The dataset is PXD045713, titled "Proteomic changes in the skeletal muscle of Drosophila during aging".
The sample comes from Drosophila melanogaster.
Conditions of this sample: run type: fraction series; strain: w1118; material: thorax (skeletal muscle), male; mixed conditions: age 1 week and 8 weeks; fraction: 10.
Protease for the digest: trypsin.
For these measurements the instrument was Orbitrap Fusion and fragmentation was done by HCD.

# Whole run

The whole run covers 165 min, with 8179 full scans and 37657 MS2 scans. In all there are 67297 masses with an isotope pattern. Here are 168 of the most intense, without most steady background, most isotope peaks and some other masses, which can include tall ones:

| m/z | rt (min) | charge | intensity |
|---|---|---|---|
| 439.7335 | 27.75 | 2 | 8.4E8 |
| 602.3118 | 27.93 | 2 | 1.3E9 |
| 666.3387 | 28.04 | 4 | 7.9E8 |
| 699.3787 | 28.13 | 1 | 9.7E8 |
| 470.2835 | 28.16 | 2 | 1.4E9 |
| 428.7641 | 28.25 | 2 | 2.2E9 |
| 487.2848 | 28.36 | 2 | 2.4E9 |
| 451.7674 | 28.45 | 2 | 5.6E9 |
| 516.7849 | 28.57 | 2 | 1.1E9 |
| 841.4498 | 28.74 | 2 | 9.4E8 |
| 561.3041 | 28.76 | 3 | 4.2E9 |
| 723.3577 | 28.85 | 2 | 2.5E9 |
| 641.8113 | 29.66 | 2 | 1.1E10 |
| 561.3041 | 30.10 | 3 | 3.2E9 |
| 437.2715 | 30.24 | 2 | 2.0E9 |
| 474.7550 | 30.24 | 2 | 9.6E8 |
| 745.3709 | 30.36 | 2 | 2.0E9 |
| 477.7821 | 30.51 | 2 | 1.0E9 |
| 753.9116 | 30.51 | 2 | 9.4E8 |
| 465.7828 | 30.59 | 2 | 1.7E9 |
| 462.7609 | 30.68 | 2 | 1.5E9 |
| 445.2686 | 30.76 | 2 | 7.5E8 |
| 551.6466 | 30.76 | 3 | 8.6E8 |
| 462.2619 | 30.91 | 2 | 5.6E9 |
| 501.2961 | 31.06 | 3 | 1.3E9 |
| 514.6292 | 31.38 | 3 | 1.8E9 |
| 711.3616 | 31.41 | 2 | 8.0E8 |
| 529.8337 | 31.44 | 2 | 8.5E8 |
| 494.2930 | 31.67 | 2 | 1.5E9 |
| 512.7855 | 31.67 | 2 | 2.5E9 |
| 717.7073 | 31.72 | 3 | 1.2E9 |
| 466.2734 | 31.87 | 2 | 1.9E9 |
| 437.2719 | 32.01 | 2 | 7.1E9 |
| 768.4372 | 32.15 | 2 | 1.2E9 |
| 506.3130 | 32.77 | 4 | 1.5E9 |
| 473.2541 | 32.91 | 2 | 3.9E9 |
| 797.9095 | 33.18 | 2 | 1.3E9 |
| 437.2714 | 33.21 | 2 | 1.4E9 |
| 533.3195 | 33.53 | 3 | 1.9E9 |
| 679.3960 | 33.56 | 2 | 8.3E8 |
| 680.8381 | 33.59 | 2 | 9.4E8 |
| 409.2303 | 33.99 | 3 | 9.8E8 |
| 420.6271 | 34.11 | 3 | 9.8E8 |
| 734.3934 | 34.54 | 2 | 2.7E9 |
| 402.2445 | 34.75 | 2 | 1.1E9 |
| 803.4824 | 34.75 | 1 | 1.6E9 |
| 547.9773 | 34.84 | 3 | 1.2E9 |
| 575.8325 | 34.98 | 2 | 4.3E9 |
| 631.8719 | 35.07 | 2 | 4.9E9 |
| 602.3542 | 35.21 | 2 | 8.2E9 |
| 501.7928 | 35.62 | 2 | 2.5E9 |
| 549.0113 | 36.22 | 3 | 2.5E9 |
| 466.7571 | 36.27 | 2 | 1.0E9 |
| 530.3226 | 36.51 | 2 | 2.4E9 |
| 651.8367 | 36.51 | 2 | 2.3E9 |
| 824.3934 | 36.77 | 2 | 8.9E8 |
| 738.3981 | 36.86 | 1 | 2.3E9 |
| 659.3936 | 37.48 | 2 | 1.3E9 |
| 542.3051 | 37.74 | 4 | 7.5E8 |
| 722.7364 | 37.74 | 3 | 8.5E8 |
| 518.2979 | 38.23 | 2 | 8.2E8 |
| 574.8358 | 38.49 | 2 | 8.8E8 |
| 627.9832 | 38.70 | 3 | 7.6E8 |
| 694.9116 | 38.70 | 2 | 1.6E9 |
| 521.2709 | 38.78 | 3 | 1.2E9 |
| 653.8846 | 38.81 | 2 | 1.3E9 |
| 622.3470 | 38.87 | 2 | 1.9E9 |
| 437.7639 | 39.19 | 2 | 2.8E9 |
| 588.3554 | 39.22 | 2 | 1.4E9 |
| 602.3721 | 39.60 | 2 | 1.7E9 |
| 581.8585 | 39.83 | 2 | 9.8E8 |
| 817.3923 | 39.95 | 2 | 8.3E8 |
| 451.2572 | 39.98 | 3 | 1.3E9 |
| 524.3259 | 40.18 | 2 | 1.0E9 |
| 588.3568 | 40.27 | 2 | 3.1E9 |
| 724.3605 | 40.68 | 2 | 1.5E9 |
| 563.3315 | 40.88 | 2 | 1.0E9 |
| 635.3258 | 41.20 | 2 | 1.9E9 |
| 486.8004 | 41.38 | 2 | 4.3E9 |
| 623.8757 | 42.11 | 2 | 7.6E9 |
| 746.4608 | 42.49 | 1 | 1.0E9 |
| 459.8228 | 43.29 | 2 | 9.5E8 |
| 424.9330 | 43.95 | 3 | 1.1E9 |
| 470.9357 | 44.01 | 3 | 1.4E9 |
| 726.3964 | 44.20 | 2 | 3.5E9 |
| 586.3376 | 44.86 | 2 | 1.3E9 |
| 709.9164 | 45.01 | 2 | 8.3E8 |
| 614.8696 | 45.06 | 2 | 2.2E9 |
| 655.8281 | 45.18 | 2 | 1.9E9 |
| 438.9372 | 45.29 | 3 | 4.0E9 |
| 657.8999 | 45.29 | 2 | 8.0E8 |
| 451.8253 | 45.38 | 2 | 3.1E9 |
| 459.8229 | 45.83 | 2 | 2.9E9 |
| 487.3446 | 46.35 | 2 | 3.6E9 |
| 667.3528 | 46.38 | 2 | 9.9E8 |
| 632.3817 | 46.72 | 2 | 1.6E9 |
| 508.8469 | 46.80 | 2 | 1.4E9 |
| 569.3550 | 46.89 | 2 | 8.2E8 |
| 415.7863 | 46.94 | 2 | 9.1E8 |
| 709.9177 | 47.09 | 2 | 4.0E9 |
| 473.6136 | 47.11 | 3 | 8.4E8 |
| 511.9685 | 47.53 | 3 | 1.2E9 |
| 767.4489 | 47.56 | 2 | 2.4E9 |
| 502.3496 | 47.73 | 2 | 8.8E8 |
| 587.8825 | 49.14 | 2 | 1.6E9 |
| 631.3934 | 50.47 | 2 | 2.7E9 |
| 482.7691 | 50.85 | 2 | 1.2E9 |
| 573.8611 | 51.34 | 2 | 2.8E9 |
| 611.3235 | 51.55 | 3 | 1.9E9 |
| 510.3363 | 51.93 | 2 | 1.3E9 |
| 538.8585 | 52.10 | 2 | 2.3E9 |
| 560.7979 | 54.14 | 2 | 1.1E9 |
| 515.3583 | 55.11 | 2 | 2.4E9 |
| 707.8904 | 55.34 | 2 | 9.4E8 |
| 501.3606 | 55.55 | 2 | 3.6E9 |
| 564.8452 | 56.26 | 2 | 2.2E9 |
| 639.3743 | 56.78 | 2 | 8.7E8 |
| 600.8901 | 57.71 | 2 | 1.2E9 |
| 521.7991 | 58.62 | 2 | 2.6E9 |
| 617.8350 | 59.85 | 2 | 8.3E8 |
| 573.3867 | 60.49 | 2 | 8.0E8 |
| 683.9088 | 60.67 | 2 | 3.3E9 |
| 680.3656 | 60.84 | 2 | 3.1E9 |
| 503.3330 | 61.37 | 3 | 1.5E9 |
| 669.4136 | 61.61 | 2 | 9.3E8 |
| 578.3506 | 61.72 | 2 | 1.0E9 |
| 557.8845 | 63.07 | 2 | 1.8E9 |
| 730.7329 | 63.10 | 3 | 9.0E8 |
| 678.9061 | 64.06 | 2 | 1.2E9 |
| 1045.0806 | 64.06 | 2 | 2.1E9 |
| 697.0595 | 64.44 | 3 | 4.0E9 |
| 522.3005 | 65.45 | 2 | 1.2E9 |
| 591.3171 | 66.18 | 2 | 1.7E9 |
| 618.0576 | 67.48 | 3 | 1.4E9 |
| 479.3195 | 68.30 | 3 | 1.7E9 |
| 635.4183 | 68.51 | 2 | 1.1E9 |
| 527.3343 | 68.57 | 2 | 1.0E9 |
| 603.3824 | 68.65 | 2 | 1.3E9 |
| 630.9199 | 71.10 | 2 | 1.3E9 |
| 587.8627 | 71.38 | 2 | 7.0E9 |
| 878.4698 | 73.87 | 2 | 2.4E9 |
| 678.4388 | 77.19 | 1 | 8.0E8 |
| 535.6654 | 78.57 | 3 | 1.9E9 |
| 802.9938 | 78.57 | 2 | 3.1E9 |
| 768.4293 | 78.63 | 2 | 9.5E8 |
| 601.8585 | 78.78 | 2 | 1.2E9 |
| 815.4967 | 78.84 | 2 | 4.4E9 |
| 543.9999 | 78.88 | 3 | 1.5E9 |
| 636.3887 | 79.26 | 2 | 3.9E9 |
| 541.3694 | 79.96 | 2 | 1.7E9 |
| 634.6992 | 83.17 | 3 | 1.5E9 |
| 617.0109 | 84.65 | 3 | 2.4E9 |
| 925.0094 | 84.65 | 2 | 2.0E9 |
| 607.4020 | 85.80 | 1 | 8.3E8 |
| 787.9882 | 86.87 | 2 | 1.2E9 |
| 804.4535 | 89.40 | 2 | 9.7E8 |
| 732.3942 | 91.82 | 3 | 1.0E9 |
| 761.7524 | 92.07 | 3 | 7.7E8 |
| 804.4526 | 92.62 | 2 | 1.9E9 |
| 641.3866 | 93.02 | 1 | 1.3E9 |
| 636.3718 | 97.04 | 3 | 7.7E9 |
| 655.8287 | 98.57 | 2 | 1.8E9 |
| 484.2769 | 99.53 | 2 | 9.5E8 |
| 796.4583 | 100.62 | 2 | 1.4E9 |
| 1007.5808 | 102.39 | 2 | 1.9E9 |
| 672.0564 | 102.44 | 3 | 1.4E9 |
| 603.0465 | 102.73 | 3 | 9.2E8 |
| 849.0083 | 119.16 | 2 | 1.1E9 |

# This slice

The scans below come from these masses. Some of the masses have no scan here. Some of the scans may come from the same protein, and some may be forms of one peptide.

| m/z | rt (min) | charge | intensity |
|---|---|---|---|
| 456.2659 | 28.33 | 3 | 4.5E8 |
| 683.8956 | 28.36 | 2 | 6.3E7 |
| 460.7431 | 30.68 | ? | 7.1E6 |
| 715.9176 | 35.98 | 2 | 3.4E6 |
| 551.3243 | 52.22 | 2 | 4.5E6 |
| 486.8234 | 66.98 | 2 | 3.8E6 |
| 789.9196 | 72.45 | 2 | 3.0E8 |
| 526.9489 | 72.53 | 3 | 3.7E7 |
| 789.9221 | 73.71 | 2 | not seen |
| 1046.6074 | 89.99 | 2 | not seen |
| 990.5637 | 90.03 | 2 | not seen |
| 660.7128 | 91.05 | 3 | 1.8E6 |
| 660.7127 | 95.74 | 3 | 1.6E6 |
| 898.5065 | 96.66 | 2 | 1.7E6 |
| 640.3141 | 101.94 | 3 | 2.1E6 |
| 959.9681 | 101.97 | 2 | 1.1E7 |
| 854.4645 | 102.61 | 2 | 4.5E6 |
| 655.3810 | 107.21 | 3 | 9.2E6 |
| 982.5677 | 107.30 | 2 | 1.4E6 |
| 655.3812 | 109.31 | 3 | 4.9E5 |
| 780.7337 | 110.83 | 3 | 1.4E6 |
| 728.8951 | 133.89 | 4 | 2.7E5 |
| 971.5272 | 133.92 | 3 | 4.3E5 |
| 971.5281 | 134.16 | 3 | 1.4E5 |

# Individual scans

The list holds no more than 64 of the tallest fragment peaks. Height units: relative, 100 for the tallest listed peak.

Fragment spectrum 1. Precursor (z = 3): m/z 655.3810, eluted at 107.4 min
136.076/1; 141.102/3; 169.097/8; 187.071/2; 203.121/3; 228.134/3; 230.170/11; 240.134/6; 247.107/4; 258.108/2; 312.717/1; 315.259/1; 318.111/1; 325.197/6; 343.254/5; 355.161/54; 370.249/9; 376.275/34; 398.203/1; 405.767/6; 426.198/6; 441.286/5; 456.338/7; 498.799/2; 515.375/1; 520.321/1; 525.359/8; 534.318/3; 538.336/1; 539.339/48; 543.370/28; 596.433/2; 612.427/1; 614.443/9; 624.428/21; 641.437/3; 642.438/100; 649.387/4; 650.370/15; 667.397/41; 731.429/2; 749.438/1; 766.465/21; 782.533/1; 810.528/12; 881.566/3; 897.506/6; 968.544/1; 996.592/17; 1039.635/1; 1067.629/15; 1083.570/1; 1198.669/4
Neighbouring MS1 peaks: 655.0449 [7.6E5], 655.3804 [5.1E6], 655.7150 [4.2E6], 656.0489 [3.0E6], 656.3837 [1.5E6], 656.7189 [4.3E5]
Peptide candidates:
* (+229.16)-LLSVPAADAMVQYK(+229.16): 0.99
Protein: UDP-glucuronosyltransferase (CG17323-RA, D6W4K8)
Explained peaks:
136.076,imm Y
141.102,PA-CO internal
169.097,PA internal
187.071,AD internal
228.134,VQ internal
230.170,whole tag
240.134,PAA internal
258.108,AAD internal
315.259,a1
318.111,DAM internal
343.254,b1
355.161,PAAD internal
376.275,y1
426.198,PAADA internal
456.338,b2
515.375,a3
525.359,b3-H2O
539.339,y2
543.370,b3
614.443,a4
624.428,b4-H2O
642.438,b4
649.387,y3-H2O
650.370,y3-NH3
667.397,y3
749.438,y4-NH3
766.465,y4
782.533,a6
810.528,b6
881.566,b7
897.506,y5
968.544,y6
996.592,b8
1039.635,a9
1067.629,b9
1083.570,y7
1198.669,b10

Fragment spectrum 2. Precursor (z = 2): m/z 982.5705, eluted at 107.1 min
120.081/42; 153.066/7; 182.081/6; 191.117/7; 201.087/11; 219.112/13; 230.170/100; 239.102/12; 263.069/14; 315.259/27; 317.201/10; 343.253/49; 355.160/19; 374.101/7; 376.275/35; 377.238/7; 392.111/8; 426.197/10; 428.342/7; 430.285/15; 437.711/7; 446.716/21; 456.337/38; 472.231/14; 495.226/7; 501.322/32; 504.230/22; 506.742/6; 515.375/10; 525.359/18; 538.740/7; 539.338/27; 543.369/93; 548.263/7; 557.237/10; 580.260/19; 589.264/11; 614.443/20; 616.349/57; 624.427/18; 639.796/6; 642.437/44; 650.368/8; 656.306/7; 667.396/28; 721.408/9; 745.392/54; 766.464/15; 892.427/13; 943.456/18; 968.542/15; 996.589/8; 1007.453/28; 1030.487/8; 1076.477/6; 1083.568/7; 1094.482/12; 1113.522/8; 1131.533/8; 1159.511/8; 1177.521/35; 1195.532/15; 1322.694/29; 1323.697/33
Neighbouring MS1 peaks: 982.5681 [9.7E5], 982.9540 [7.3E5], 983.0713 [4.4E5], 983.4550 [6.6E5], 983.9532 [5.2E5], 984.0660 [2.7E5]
Same neutral mass as scan 1, in a different charge state and at about the same time. Shared peaks include that scan's b4, b8, y1, y2, y3, y4, y6 and y7.
Peptide candidates:
* (+229.16)-LLSVPAADAMVQYK(+229.16): 0.99
Protein: UDP-glucuronosyltransferase (CG17323-RA, D6W4K8)
Explained peaks:
230.170,whole tag
315.259,a1
343.253,b1
355.160,PAAD internal
376.275,y1
426.197,PAADA internal
428.342,a2
456.337,b2
515.375,a3
525.359,b3-H2O
539.338,y2
543.369,b3
557.237,PAADAM internal
614.443,a4
624.427,b4-H2O
642.437,b4
650.368,y3-NH3
667.396,y3
766.464,y4
968.542,y6
996.589,b8
1083.568,y7
1322.694,y10
1323.697,y10 M+1
Likely co-fragmented peptide: (+229.16)-SLADEM(+15.99)DSTFAELAGY/2 at m/z 982.95, with y1 182.081, y2 239.102, b2 430.285, b3 501.322, b4 616.349, b5 745.392, b6 892.427, b7 1007.453, b8 1094.482, b9 1195.532

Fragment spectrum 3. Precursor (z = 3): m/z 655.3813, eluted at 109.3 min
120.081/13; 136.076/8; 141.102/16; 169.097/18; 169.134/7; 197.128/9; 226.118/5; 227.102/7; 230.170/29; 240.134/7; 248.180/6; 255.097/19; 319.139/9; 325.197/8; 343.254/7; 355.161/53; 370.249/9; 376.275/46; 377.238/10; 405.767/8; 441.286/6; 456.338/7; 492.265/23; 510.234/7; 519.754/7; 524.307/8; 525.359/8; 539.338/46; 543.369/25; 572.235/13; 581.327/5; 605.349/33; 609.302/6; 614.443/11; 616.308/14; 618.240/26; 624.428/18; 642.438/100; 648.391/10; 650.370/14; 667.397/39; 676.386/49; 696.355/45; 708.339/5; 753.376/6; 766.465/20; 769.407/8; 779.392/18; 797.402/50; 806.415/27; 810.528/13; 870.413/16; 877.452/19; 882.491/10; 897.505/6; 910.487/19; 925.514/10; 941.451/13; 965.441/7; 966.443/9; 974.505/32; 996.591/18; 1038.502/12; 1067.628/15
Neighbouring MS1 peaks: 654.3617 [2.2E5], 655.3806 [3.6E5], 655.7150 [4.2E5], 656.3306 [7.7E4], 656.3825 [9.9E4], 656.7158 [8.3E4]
The same precursor as scan 1, but 2 min later. The peaks in common include scan 1's b6, b8, b9, y1, y2, y3, y4 and y5.
Peptide candidates:
* (+229.16)-LLSVPAADAMVQYK(+229.16): 0.99
Protein: UDP-glucuronosyltransferase (CG17323-RA, D6W4K8)
Explained peaks:
136.076,imm Y
230.170,whole tag
240.134,PAA internal
343.254,b1
355.161,PAAD internal
376.275,y1
456.338,b2
525.359,b3-H2O
539.338,y2
543.369,b3
614.443,a4
624.428,b4-H2O
642.438,b4
650.370,y3-NH3
667.397,y3
766.465,y4
810.528,b6
897.505,y5
996.591,b8
1067.628,b9

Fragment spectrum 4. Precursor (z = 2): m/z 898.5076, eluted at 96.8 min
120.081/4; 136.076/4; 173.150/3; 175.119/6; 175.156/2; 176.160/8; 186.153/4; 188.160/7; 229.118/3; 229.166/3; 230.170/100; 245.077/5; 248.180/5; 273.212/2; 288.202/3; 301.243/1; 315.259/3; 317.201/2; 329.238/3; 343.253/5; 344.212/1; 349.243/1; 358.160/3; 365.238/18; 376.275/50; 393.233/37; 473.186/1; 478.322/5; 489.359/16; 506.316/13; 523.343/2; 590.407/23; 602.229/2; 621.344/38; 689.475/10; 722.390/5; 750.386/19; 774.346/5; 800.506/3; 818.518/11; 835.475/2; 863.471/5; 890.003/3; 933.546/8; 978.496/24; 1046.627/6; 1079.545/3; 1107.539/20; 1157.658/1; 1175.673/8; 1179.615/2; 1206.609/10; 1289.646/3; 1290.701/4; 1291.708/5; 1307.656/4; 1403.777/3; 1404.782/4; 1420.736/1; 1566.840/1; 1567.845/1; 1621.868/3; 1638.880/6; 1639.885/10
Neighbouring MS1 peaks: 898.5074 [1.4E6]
Peptide candidates:
* (+229.16)-YIDELDEVTLK(+229.16): 0.99
Protein: Putative helicase Ski2 (tst, Q9BI21)
Explained peaks:
136.076,imm Y
229.118,ID internal
230.170,whole tag
245.077,DE internal
358.160,IDE internal
365.238,a1
376.275,y1
393.233,b1
473.186,DELD internal
478.322,a2
489.359,y2
506.316,b2
590.407,y3
621.344,b3
689.475,y4
722.390,a4
750.386,b4
800.506,y5-H2O
818.518,y5
835.475,a5
863.471,b5
933.546,y6
978.496,b6
1046.627,y7
1079.545,a7
1107.539,b7
1157.658,y8-H2O
1175.673,y8
1206.609,b8
1289.646,b9-H2O
1290.701,y9
1291.708,y9 M+1
1307.656,b9
1403.777,y10
1404.782,y10 M+1
1420.736,b10

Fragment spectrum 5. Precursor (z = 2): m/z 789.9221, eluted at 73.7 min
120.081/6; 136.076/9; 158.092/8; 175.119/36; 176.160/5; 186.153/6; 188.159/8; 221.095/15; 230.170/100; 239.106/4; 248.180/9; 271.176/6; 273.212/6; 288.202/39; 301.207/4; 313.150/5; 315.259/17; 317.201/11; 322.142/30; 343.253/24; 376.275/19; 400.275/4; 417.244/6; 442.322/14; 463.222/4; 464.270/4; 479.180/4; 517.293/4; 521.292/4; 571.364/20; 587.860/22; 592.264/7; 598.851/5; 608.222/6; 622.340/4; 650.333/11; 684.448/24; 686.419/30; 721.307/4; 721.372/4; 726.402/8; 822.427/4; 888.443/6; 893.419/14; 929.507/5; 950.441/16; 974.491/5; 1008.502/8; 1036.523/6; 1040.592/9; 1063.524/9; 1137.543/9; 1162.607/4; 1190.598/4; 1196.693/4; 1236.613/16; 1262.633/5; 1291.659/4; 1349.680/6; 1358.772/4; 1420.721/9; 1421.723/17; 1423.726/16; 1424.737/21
Peptide candidates:
* (+229.16)-SFGEAGDGLVELR: 0.99
Protein: Prohibitin 1 (Phb1, P24156)
Explained peaks:
120.081,imm F
158.092,y1-NH3
175.119,y1
230.170,whole tag
271.176,y2-NH3
288.202,y2
317.201,b1
417.244,y3
464.270,b2
521.292,b3
622.340,a4
650.333,b4
686.419,y6
721.372,b5
893.419,b7
929.507,y9
950.441,b8
1063.524,b9
1262.633,y12

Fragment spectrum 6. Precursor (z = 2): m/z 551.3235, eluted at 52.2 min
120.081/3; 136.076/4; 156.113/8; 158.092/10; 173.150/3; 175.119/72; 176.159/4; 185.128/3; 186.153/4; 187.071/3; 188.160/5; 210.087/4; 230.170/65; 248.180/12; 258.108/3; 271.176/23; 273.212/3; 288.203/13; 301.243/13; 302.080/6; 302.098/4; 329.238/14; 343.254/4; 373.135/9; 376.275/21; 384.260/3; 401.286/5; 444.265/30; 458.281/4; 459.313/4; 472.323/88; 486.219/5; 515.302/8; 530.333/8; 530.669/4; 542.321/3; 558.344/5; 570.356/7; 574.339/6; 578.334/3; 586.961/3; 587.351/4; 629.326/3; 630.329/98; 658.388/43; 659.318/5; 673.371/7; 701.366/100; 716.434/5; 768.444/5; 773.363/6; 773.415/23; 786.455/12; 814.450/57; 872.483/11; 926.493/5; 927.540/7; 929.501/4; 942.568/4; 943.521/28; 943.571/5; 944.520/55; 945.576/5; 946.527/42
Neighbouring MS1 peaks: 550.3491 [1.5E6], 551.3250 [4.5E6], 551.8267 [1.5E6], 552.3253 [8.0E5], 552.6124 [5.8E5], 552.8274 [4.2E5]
Peptide candidates:
* (+229.16)-VDADAIIR: 0.90
Protein: Putative helicase Ski2 (tst, Q9BI21)
Explained peaks:
158.092,y1-NH3
175.119,y1
185.128,AI internal
187.071,DA internal
230.170,whole tag
258.108,ADA internal
271.176,y2-NH3
288.203,y2
301.243,a1
302.098,DAD internal
329.238,b1
373.135,DADA internal
384.260,y3-NH3
401.286,y3
444.265,b2
472.323,y4
515.302,b3
542.321,parent-H2O 2+
587.351,y5
630.329,b4
658.388,y6
673.371,a5
701.366,b5
773.415,y7
786.455,a6
814.450,b6
927.540,b7

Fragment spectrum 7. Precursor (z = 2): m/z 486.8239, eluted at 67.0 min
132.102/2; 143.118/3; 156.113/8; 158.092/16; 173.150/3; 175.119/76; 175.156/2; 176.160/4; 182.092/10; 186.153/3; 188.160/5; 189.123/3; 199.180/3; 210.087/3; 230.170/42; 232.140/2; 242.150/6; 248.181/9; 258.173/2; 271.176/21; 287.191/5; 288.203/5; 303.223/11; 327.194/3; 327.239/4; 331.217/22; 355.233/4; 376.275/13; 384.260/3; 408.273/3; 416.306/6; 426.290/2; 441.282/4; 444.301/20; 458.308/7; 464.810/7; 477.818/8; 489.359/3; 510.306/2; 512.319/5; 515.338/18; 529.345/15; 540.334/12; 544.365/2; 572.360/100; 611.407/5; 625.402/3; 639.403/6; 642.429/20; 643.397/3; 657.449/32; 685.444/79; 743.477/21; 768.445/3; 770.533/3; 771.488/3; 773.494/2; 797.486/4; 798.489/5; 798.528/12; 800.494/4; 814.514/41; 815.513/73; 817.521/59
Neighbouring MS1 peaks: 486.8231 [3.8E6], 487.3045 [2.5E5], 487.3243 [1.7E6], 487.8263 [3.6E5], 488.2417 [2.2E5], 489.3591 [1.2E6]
Peptide candidates:
* (+229.16)-TIAGLLR: 0.99
Protein: EG:86E4.5 protein (Ocrl, O46094)
Explained peaks:
158.092,y1-NH3
175.119,y1
230.170,whole tag
242.150,IAG internal
271.176,y2-NH3
288.203,y2
303.223,a1
331.217,b1
355.233,IAGL internal
384.260,y3-NH3
416.306,a2
426.290,b2-H2O
441.282,y4-NH3
444.301,b2
458.308,y4
477.818,parent-H2O 2+
512.319,y5-NH3
515.338,b3
529.345,y5
544.365,a4
572.360,b4
625.402,y6-NH3
642.429,y6
657.449,a5
685.444,b5
770.533,a6
798.528,b6

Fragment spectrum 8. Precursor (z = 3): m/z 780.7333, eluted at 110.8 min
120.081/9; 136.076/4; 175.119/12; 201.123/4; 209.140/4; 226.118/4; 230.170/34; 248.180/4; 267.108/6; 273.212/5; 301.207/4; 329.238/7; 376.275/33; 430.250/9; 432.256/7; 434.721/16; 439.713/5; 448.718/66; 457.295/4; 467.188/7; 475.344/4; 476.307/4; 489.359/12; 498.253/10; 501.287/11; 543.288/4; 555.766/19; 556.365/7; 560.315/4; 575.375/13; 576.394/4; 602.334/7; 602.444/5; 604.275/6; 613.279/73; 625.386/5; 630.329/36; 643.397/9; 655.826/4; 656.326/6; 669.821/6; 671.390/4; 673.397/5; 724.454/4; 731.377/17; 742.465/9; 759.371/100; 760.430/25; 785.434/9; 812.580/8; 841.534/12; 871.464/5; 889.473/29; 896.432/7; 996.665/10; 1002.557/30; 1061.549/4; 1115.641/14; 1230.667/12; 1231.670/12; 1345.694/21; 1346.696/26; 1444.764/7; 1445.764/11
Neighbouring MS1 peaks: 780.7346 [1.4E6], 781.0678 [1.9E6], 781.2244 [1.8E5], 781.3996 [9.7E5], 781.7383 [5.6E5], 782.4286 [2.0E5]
Peptide candidates:
* (+229.16)-AEAEEHVDDILESLQGLSR: 0.99
Protein: LMBR1 domain-containing protein 2 homolog (CG8135, Q8MRQ4)
Explained peaks:
175.119,y1
201.123,SL internal
230.170,whole tag
267.108,EH internal
273.212,a1
301.207,b1
430.250,b2
432.256,y4
439.713,b6-H2O 2+
448.718,b6 2+
467.188,AEEH internal
498.253,b7 2+
501.287,b3
543.288,y5-NH3
555.766,b8 2+
560.315,y5
602.334,a4
604.275,b9-H2O 2+
613.279,b9 2+
630.329,b4
669.821,b10 2+
673.397,y6
731.377,a5
759.371,b5
760.430,y7
871.464,y8-H2O
889.473,y8
896.432,b6
1002.557,y9
1115.641,y10
1230.667,y11
1231.670,y11 M+1
1345.694,y12
1346.696,y12 M+1
1444.764,y13
1445.764,y13 M+1

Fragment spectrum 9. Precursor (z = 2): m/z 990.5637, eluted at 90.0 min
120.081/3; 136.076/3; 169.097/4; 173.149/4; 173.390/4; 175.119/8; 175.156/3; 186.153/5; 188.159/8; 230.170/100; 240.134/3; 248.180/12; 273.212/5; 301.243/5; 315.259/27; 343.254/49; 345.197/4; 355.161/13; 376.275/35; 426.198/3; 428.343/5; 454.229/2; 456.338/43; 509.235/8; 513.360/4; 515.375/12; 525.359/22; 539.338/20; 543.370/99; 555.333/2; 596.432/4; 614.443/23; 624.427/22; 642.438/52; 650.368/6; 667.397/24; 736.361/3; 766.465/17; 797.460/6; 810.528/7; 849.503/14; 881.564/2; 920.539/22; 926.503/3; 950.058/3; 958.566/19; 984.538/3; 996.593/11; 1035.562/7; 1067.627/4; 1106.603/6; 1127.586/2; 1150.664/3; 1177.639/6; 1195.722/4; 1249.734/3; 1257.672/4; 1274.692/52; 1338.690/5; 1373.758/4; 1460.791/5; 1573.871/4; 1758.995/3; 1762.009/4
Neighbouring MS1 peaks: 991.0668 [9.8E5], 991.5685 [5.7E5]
Relative to scan 2, this peptide measures about 15.99 Da heavier. The peaks in common include that scan's b2, b3, b4, b8, y1, y2, y3 and y4. Shifted by that mass: that scan's y6 to 984.538, y10 to 1338.690.
Peptide candidates:
* (+229.16)-LLSVPAADAM(+15.99)VQYK(+229.16): 0.99
Protein: UDP-glucuronosyltransferase (CG17323-RA, D6W4K8)
Explained peaks:
136.076,imm Y
169.097,PA internal
230.170,whole tag
240.134,PAA internal
315.259,a1
343.254,b1
355.161,PAAD internal
376.275,y1
426.198,PAADA internal
428.343,a2
456.338,b2
515.375,a3
525.359,b3-H2O
539.338,y2
543.370,b3
614.443,a4
624.427,b4-H2O
642.438,b4
650.368,y3-NH3
667.397,y3
766.465,y4
810.528,b6
849.503,y5-CH4SO
881.564,b7
920.539,y6-CH4SO
958.566,parent-CH4SO 2+
984.538,y6
996.593,b8
1035.562,y7-CH4SO
1067.627,b9
1106.603,y8-CH4SO
1150.664,b10-CH4SO
1177.639,y9-CH4SO
1249.734,b11-CH4SO
1274.692,y10-CH4SO
1338.690,y10
1373.758,y11-CH4SO
1460.791,y12-CH4SO
1573.871,y13-CH4SO

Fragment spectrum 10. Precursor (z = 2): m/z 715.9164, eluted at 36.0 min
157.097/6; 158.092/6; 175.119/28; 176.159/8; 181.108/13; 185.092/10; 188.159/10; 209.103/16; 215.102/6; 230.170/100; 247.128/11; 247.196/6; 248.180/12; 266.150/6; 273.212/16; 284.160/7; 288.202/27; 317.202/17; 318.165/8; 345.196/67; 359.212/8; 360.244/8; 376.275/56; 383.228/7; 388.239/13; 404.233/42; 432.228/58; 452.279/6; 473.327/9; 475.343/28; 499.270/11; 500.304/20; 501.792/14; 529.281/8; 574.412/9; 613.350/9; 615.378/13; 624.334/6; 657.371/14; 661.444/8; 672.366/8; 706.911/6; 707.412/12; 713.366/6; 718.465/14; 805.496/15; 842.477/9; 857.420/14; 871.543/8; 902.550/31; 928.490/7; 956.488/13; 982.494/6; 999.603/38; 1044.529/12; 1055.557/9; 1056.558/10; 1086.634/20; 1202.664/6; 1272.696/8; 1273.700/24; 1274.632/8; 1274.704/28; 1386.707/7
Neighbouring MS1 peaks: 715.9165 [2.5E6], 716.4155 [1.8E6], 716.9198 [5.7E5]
Peptide candidates:
* (+229.16)-DSPPSGSVVK(+229.16): 0.99
Protein: Putative helicase Ski2 (tst, Q9BI21)
Explained peaks:
157.097,SP-CO internal
185.092,SP internal
230.170,whole tag
317.202,a1
345.196,b1
376.275,y1
404.233,a2
432.228,b2
475.343,y2
500.304,y8 2+
529.281,b3
574.412,y3
661.444,y4
706.911,parent-H2O 2+
713.366,b5
718.465,y5
805.496,y6
857.420,b7
902.550,y7
928.490,a8
956.488,b8
999.603,y8
1055.557,b9
1056.558,b9 M+1
1086.634,y9

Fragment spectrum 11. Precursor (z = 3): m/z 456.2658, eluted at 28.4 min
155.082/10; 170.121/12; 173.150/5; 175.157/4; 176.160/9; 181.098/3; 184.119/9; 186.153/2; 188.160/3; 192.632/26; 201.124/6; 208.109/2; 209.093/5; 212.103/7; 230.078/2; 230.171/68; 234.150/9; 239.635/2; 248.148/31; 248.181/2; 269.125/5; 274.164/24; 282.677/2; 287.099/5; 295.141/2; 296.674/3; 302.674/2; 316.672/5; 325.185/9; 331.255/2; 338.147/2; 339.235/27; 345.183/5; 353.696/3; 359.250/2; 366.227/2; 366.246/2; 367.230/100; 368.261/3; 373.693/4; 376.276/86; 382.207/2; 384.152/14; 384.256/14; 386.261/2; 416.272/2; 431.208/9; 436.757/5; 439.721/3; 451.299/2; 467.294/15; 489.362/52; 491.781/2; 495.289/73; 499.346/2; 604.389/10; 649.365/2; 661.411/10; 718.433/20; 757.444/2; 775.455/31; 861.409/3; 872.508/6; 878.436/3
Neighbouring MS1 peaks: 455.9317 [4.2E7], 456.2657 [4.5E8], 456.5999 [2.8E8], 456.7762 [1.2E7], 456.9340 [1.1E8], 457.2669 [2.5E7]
Peptide candidates:
* (+229.16)-HQPGGGDIK(+229.16): 0.99
Protein: Microtubule-associated protein (tau, Q9VB15)
Explained peaks:
155.082,PG internal
184.119,b1 2+
212.103,PGG internal
230.078,GGD internal
230.171,whole tag
239.635,b2-NH3 2+
248.148,b2 2+
269.125,PGGG internal
287.099,GGGD internal
296.674,b3 2+
316.672,b4-NH3 2+
325.185,b4 2+
339.235,a1
345.183,b5-NH3 2+
353.696,b5 2+
359.250,y1-NH3
367.230,b1
373.693,b6-NH3 2+
376.276,y1
382.207,b6 2+
384.152,PGGGD internal
431.208,b7-NH3 2+
436.757,y7 2+
439.721,b7 2+
467.294,a2
489.362,y2
491.781,y8-H2O 2+
495.289,b2
604.389,y3
649.365,b4
661.411,y4
718.433,y5
757.444,y6-H2O
775.455,y6
861.409,b7-NH3
872.508,y7
878.436,b7

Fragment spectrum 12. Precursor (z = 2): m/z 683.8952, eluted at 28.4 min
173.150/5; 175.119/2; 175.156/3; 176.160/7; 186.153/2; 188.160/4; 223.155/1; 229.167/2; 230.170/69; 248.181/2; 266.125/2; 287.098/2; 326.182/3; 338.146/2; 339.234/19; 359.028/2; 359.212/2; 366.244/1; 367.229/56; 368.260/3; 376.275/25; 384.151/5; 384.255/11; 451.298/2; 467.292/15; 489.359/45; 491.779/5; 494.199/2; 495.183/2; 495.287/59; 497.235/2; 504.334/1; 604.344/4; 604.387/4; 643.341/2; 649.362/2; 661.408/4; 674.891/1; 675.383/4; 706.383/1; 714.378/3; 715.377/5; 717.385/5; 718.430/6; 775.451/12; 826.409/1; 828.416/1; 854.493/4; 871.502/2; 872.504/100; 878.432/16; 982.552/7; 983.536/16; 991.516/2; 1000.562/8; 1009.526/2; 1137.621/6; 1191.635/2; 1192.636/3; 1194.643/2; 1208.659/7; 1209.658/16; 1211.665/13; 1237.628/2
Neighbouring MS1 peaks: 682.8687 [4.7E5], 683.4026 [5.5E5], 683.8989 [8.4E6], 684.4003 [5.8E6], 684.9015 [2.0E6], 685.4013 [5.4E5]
The same neutral mass as scan 11, in a different charge state and at about the same time. Recurring here: scan 11's b7, y1, y2, y3, y4, y5, y6 and y7.
Peptide candidates:
* (+229.16)-HQPGGGDIK(+229.16): 0.99
Protein: Microtubule-associated protein (tau, Q9VB15)
Explained peaks:
230.170,whole tag
287.098,GGGD internal
339.234,a1
367.229,b1
376.275,y1
384.151,PGGGD internal
467.292,a2
489.359,y2
491.779,y8-H2O 2+
495.287,b2
497.235,PGGGDI internal
604.387,y3
649.362,b4
661.408,y4
674.891,parent-H2O 2+
675.383,parent-NH3 2+
706.383,b5
718.430,y5
775.451,y6
854.493,y7-H2O
872.504,y7
878.432,b7
982.552,y8-H2O
983.536,y8-NH3
991.516,b8
1000.562,y8

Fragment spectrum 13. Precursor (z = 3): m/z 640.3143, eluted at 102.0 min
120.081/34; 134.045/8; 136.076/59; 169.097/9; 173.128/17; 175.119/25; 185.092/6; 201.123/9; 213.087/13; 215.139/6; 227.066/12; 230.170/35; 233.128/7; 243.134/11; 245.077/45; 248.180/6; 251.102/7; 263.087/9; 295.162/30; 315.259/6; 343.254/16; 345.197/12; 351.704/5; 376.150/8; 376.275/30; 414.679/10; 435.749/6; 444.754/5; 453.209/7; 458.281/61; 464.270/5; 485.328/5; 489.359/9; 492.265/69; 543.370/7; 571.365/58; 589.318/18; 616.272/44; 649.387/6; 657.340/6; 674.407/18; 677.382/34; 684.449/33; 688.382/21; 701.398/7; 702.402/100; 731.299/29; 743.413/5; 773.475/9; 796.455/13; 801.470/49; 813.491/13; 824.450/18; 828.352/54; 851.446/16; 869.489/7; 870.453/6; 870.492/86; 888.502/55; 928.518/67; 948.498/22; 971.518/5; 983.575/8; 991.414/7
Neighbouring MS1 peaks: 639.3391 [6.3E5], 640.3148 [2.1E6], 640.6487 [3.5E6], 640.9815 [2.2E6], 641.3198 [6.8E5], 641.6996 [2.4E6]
Peptide candidates:
* (+229.16)-LDILEDYPDYYDR: 0.99
Protein: Putative gamma-glutamylcyclotransferase CG2811 (CG2811, Q9W0Y2)
Explained peaks:
136.076,imm Y
175.119,y1
230.170,whole tag
315.259,a1
343.254,b1
376.150,DYP internal
414.679,y6 2+
453.209,y3
458.281,b2
543.370,a3
571.365,b3
616.272,y4
684.449,b4
731.299,y5
813.491,b5
828.352,y6
928.518,b6
991.414,y7

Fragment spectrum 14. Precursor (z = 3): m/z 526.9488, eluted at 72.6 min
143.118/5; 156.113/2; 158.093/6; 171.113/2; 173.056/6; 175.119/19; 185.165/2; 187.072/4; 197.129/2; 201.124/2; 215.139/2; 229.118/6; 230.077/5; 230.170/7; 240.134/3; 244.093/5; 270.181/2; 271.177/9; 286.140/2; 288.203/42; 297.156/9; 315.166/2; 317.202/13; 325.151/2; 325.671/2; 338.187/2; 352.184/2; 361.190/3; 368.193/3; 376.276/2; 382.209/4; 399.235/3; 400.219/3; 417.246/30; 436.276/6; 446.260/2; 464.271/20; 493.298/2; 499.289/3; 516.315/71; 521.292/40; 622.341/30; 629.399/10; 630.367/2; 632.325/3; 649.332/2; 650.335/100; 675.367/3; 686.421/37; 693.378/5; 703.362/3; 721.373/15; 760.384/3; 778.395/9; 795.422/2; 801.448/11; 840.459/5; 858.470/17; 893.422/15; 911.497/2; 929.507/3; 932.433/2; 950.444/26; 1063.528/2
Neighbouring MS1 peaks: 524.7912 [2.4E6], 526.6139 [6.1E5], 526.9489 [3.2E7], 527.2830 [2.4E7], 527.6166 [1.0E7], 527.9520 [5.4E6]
The same neutral mass as scan 5, at another charge. The peaks in common include that scan's b7, b8, b9, y1, y2, y3, y6 and y9.
Peptide candidates:
* (+229.16)-SFGEAGDGLVELR: 0.99
Protein: Prohibitin 1 (Phb1, P24156)
Explained peaks:
143.118,GL-CO internal
158.093,y1-NH3
171.113,GL internal
173.056,GD internal
175.119,y1
187.072,GE internal
201.124,VE-CO internal
229.118,VE internal
230.077,GDG internal
230.170,whole tag
244.093,AGD internal
270.181,GLV internal
271.177,y2-NH3
286.140,DGL internal
288.203,y2
317.202,b1
399.235,y3-H2O
400.219,y3-NH3
417.246,y3
436.276,a2
446.260,b2-H2O
464.271,b2
493.298,a3
499.289,y4-NH3
516.315,y4
521.292,b3
622.341,a4
629.399,y5
632.325,b4-H2O
650.335,b4
686.421,y6
693.378,a5
703.362,b5-H2O
721.373,b5
760.384,b6-H2O
778.395,b6
801.448,y7
840.459,y8-H2O
858.470,y8
893.422,b7
911.497,y9-H2O
929.507,y9
932.433,b8-H2O
950.444,b8
1063.528,b9

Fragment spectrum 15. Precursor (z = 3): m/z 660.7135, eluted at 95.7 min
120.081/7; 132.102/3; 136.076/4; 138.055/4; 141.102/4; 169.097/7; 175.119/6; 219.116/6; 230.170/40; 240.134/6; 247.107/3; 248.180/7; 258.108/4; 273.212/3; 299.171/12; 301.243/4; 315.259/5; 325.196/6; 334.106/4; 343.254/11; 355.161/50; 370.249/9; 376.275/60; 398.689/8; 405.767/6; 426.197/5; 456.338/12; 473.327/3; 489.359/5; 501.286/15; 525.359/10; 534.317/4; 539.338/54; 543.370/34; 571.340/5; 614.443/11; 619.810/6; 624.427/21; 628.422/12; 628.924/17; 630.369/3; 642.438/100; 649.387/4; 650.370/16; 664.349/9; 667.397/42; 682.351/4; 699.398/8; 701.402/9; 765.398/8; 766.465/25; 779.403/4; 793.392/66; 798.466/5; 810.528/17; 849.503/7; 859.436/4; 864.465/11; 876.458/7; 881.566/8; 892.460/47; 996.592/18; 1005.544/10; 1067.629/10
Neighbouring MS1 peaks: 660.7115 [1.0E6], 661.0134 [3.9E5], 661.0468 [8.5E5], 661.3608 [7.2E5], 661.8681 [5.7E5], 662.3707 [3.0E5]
The same neutral mass as scan 9, at another charge, but 6 min later. Recurring here: that scan's b6, b7, b8, b9, y1, y2, y3 and y4.
Peptide candidates:
* (+229.16)-LLSVPAADAM(+15.99)VQYK(+229.16): 0.99
Protein: UDP-glucuronosyltransferase (CG17323-RA, D6W4K8)
Explained peaks:
136.076,imm Y
141.102,PA-CO internal
169.097,PA internal
230.170,whole tag
240.134,PAA internal
258.108,AAD internal
315.259,a1
334.106,DAM(+15.99) internal
343.254,b1
355.161,PAAD internal
376.275,y1
426.197,PAADA internal
456.338,b2
525.359,b3-H2O
539.338,y2
543.370,b3
614.443,a4
624.427,b4-H2O
642.438,b4
649.387,y3-H2O
650.370,y3-NH3
667.397,y3
766.465,y4
810.528,b6
849.503,y5-CH4SO
881.566,b7
996.592,b8
1067.629,b9

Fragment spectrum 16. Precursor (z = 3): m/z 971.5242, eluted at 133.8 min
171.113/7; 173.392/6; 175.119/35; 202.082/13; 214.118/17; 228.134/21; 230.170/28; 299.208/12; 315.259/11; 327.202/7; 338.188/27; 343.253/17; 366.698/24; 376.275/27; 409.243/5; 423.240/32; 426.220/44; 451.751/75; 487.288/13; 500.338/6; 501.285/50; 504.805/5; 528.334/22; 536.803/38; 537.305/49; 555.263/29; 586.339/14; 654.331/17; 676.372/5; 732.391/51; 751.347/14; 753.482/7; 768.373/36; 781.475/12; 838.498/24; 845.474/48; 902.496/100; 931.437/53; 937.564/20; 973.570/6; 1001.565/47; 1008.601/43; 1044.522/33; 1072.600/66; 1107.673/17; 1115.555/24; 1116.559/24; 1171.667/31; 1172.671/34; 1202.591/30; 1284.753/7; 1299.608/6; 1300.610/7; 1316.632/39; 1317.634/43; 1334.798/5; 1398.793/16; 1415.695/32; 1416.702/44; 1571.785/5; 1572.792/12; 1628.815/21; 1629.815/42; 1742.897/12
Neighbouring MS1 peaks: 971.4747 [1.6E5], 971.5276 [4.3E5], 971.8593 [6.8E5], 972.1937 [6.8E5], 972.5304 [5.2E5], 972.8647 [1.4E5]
Peptide candidates:
* (+229.16)-IGQM(+15.99)GLGVAVLGGVVNSALYNVEGGHR: 0.99
Protein: Prohibitin 1 (Phb1, P24156)
Explained peaks:
171.113,GL internal
175.119,y1
202.082,NS internal
214.118,VN internal
228.134,GLG internal
230.170,whole tag
315.259,a1
327.202,GLGV internal
343.253,b1
426.220,y4
500.338,a3
528.334,b3
555.263,y5
654.331,y6
732.391,b5
751.347,y7-NH3
768.373,y7
781.475,b6-CH4SO
838.498,b7-CH4SO
845.474,b6
902.496,b7
931.437,y8
937.564,b8-CH4SO
973.570,a8
1001.565,b8
1008.601,b9-CH4SO
1044.522,y9
1072.600,b9
1107.673,b10-CH4SO
1115.555,y10
1116.559,y10 M+1
1171.667,b10
1172.671,b10 M+1
1202.591,y11
1284.753,b11
1299.608,y12-NH3
1300.610,y12-NH3 M+1
1316.632,y12
1317.634,y12 M+1
1334.798,b13-CH4SO
1398.793,b13
1415.695,y13
1416.702,y13 M+1
1571.785,y15
1628.815,y16

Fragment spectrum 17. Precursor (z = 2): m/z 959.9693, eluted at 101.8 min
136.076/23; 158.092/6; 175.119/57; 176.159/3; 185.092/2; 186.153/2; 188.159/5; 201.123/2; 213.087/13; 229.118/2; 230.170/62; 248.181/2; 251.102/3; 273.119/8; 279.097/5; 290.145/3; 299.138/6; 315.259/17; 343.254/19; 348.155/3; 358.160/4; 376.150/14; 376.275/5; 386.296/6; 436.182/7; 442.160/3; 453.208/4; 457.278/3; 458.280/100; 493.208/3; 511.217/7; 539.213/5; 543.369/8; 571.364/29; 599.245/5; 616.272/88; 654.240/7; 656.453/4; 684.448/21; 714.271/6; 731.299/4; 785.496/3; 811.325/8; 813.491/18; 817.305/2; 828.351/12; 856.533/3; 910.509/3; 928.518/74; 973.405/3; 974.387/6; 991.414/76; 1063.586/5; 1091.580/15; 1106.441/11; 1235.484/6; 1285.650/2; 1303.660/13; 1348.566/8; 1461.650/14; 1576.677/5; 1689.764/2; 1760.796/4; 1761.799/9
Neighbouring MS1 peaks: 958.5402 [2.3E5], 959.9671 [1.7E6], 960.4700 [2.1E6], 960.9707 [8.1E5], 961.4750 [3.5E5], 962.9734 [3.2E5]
Same neutral mass as scan 13, at another charge and at about the same time. Shared peaks include scan 13's b5, b6, y1, y3, y4, y5, y6 and y7.
Peptide candidates:
* (+229.16)-LDILEDYPDYYDR: 0.99
Protein: Putative gamma-glutamylcyclotransferase CG2811 (CG2811, Q9W0Y2)
Explained peaks:
136.076,imm Y
158.092,y1-NH3
175.119,y1
185.092,PD-CO internal
201.123,DI-CO internal
213.087,PD internal
229.118,DI internal
230.170,whole tag
251.102,DY-CO internal
273.119,y2-NH3
279.097,DY internal
290.145,y2
315.259,a1
343.254,b1
358.160,LED internal
376.150,DYP internal
436.182,y3-NH3
442.160,DYY internal
453.208,y3
458.280,b2
539.213,YPDY internal
543.369,a3
571.364,b3
599.245,y4-NH3
616.272,y4
654.240,PDYYD internal
656.453,a4
684.448,b4
714.271,y5-NH3
731.299,y5
785.496,a5
811.325,y6-NH3
813.491,b5
828.351,y6
910.509,b6-H2O
928.518,b6
973.405,y7-H2O
974.387,y7-NH3
991.414,y7
1063.586,a7
1091.580,b7
1106.441,y8
1235.484,y9
1285.650,b9-H2O
1303.660,b9
1348.566,y10
1461.650,y11
1576.677,y12

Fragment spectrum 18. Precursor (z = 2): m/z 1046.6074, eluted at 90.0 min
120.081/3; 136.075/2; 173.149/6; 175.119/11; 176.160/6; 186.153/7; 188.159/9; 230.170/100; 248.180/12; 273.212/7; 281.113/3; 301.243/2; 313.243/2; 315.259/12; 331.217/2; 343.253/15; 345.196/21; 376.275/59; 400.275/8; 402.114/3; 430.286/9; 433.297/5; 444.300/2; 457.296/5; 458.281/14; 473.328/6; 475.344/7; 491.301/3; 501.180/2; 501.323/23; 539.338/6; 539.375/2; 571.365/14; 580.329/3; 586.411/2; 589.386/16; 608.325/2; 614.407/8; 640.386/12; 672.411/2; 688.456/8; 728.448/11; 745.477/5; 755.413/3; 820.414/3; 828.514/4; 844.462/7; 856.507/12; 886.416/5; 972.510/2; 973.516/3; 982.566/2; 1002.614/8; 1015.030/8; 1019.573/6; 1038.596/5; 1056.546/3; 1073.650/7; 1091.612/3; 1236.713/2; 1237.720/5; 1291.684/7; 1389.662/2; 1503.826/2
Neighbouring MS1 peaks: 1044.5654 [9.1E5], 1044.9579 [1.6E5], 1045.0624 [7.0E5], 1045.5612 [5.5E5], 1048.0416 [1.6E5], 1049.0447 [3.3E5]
Peptide candidates:
* (+229.16)-LGTINQYAGGSIVNVK(+229.16): 0.99
Protein: trypsin (Dmel\CG9673, Q9VXC7)
Explained peaks:
136.075,imm Y
230.170,whole tag
315.259,a1
343.253,b1
376.275,y1
400.275,b2
473.328,a3
475.344,y2
501.323,b3
586.411,a4
589.386,y3
614.407,b4
688.456,y4
728.448,b5
828.514,a6
856.507,b6
1002.614,y8
1019.573,b7
1073.650,y9
1236.713,y10
1291.684,b11
1503.826,b13

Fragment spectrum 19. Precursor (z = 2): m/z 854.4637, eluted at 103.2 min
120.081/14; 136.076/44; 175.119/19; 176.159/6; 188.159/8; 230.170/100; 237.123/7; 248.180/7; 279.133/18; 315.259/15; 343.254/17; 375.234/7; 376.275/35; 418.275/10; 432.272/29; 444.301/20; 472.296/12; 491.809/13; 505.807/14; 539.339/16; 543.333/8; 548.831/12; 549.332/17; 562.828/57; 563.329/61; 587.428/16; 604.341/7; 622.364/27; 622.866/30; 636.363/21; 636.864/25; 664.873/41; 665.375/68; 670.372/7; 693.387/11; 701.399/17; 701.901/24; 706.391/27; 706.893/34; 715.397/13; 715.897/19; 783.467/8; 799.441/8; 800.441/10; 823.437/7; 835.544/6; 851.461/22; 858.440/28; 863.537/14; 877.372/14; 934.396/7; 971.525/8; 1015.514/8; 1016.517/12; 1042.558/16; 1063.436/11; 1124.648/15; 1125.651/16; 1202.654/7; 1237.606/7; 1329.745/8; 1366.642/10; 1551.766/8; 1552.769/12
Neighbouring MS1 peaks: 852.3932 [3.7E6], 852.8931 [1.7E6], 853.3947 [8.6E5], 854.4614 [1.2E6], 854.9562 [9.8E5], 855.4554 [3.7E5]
Peptide candidates:
* (+229.16)-IEAAEDIAYQLSR: 0.75
* none of these: 0.25
Protein: Prohibitin 1 (Phb1, P24156), if the peptide is right
Explained peaks:
136.076,imm Y
175.119,y1
230.170,whole tag
315.259,a1
343.254,b1
375.234,y3
444.301,a2
472.296,b2
543.333,b3
858.440,b6
971.525,b7
1042.558,b8

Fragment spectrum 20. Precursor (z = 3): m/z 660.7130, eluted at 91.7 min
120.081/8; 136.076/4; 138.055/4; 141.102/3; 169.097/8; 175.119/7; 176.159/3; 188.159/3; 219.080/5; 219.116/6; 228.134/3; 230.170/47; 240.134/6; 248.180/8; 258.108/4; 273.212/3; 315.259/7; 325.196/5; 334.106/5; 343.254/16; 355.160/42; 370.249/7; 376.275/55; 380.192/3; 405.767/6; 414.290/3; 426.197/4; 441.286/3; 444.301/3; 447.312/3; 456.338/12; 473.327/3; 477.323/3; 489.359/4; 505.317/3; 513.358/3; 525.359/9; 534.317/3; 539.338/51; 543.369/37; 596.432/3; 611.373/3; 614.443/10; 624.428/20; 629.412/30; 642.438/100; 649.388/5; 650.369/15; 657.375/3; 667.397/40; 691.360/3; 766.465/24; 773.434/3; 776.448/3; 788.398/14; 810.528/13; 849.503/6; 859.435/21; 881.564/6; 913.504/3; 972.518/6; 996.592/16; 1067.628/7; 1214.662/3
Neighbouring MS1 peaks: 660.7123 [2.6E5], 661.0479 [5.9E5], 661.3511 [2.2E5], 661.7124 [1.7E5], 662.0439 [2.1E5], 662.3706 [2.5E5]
Same precursor as scan 15, but 4 min earlier. Recurring here: scan 15's b6, b7, b8, b9, y1, y2, y3 and y4.
Peptide candidates:
* (+229.16)-LLSVPAADAM(+15.99)VQYK(+229.16): 0.99
Protein: UDP-glucuronosyltransferase (CG17323-RA, D6W4K8)
Explained peaks:
136.076,imm Y
141.102,PA-CO internal
169.097,PA internal
219.080,AM(+15.99) internal
228.134,VQ internal
230.170,whole tag
240.134,PAA internal
258.108,AAD internal
315.259,a1
334.106,DAM(+15.99) internal
343.254,b1
355.160,PAAD internal
376.275,y1
426.197,PAADA internal
456.338,b2
525.359,b3-H2O
539.338,y2
543.369,b3
614.443,a4
624.428,b4-H2O
642.438,b4
649.388,y3-H2O
650.369,y3-NH3
667.397,y3
766.465,y4
810.528,b6
849.503,y5-CH4SO
881.564,b7
913.504,y5
996.592,b8
1067.628,b9
1214.662,b10

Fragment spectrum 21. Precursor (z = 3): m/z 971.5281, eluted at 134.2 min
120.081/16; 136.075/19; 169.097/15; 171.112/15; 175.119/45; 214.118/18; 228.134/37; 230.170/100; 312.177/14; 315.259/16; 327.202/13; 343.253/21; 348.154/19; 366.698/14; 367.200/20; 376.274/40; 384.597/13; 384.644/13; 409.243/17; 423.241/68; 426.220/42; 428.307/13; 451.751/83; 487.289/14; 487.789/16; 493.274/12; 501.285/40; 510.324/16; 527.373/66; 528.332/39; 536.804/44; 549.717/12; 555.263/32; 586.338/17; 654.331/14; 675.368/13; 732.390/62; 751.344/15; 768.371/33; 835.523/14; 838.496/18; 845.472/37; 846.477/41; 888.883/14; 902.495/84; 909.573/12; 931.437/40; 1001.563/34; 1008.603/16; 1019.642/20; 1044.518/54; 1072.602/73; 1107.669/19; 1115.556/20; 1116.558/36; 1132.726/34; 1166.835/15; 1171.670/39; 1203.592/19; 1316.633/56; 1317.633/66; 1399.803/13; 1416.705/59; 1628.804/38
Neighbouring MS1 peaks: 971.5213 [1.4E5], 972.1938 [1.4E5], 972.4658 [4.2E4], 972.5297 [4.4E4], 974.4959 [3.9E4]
Same precursor as scan 16 and at about the same time. Shared peaks include scan 16's y5, y6, y7, y8, y9, y10, y12 and y16.
Peptide candidates:
* (+229.16)-IGQM(+15.99)GLGVAVLGGVVNSALYNVEGGHR: 0.99
Protein: Prohibitin 1 (Phb1, P24156)
Explained peaks:
136.075,imm Y
171.112,GL internal
175.119,y1
214.118,VN internal
228.134,GLG internal
230.170,whole tag
312.177,y2
315.259,a1
327.202,GLGV internal
343.253,b1
426.220,y4
510.324,b3-H2O
528.332,b3
555.263,y5
654.331,y6
675.368,b4
732.390,b5
751.344,y7-NH3
768.371,y7
838.496,b7-CH4SO
845.472,b6
846.477,b6 M+1
902.495,b7
931.437,y8
1001.563,b8
1008.603,b9-CH4SO
1044.518,y9
1072.602,b9
1107.669,b10-CH4SO
1115.556,y10
1171.670,b10
1316.633,y12
1317.633,y12 M+1
1628.804,y16

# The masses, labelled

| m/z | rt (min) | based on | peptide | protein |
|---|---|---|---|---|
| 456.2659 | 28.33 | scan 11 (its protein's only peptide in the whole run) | (+229.16)-HQPGGGDIK(+229.16) | tau (rests on one peptide) |
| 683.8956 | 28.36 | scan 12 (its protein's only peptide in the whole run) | (+229.16)-HQPGGGDIK(+229.16) | tau (rests on one peptide) |
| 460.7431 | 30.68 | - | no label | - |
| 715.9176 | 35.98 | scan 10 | (+229.16)-DSPPSGSVVK(+229.16) | tst |
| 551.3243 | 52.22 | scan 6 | (+229.16)-VDADAIIR | tst |
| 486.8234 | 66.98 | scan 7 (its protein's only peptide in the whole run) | (+229.16)-TIAGLLR | Ocrl (rests on one peptide) |
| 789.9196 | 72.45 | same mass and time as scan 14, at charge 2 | (+229.16)-SFGEAGDGLVELR | Phb1 |
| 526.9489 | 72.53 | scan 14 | (+229.16)-SFGEAGDGLVELR | Phb1 |
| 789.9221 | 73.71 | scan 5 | (+229.16)-SFGEAGDGLVELR | Phb1 |
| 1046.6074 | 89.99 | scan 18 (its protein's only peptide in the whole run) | (+229.16)-LGTINQYAGGSIVNVK(+229.16) | trypsin (Q9VXC7) (rests on one peptide) |
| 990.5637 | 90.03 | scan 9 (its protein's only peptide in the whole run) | (+229.16)-LLSVPAADAM(+15.99)VQYK(+229.16) | UDP-glucuronosyltransferase (D6W4K8) (rests on one peptide) |
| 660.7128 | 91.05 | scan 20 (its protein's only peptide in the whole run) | (+229.16)-LLSVPAADAM(+15.99)VQYK(+229.16) | UDP-glucuronosyltransferase (D6W4K8) (rests on one peptide) |
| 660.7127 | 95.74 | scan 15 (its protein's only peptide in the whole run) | (+229.16)-LLSVPAADAM(+15.99)VQYK(+229.16) | UDP-glucuronosyltransferase (D6W4K8) (rests on one peptide) |
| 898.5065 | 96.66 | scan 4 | (+229.16)-YIDELDEVTLK(+229.16) | tst |
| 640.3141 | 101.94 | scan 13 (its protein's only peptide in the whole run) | (+229.16)-LDILEDYPDYYDR | CG2811 (rests on one peptide) |
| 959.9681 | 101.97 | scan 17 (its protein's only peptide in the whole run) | (+229.16)-LDILEDYPDYYDR | CG2811 (rests on one peptide) |
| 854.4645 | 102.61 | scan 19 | (+229.16)-IEAAEDIAYQLSR (uncertain) | Phb1, if the peptide is right |
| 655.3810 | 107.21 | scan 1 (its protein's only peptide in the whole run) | (+229.16)-LLSVPAADAMVQYK(+229.16) | UDP-glucuronosyltransferase (D6W4K8) (rests on one peptide) |
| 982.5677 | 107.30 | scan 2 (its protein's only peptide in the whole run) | (+229.16)-LLSVPAADAMVQYK(+229.16) | UDP-glucuronosyltransferase (D6W4K8) (rests on one peptide) |
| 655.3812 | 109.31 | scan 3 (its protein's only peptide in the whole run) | (+229.16)-LLSVPAADAMVQYK(+229.16) | UDP-glucuronosyltransferase (D6W4K8) (rests on one peptide) |
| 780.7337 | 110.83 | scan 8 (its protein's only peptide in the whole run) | (+229.16)-AEAEEHVDDILESLQGLSR | CG8135 (rests on one peptide) |
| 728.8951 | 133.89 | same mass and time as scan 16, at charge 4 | (+229.16)-IGQM(+15.99)GLGVAVLGGVVNSALYNVEGGHR | Phb1 |
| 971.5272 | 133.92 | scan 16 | (+229.16)-IGQM(+15.99)GLGVAVLGGVVNSALYNVEGGHR | Phb1 |
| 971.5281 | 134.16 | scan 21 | (+229.16)-IGQM(+15.99)GLGVAVLGGVVNSALYNVEGGHR | Phb1 |

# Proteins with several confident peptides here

- Scans 4, 6 and 10: 3 peptides of Putative helicase Ski2 (tst, Q9BI21). These scans cover residues 884-891, 903-912 and 1020-1030 of its 1197 residues.
- Scans 5, 14, 16 and 21: 2 peptides of Prohibitin 1 (Phb1, P24156). These scans cover residues 9-35 and 227-239 of its 276 residues. Scan 19 may belong here too.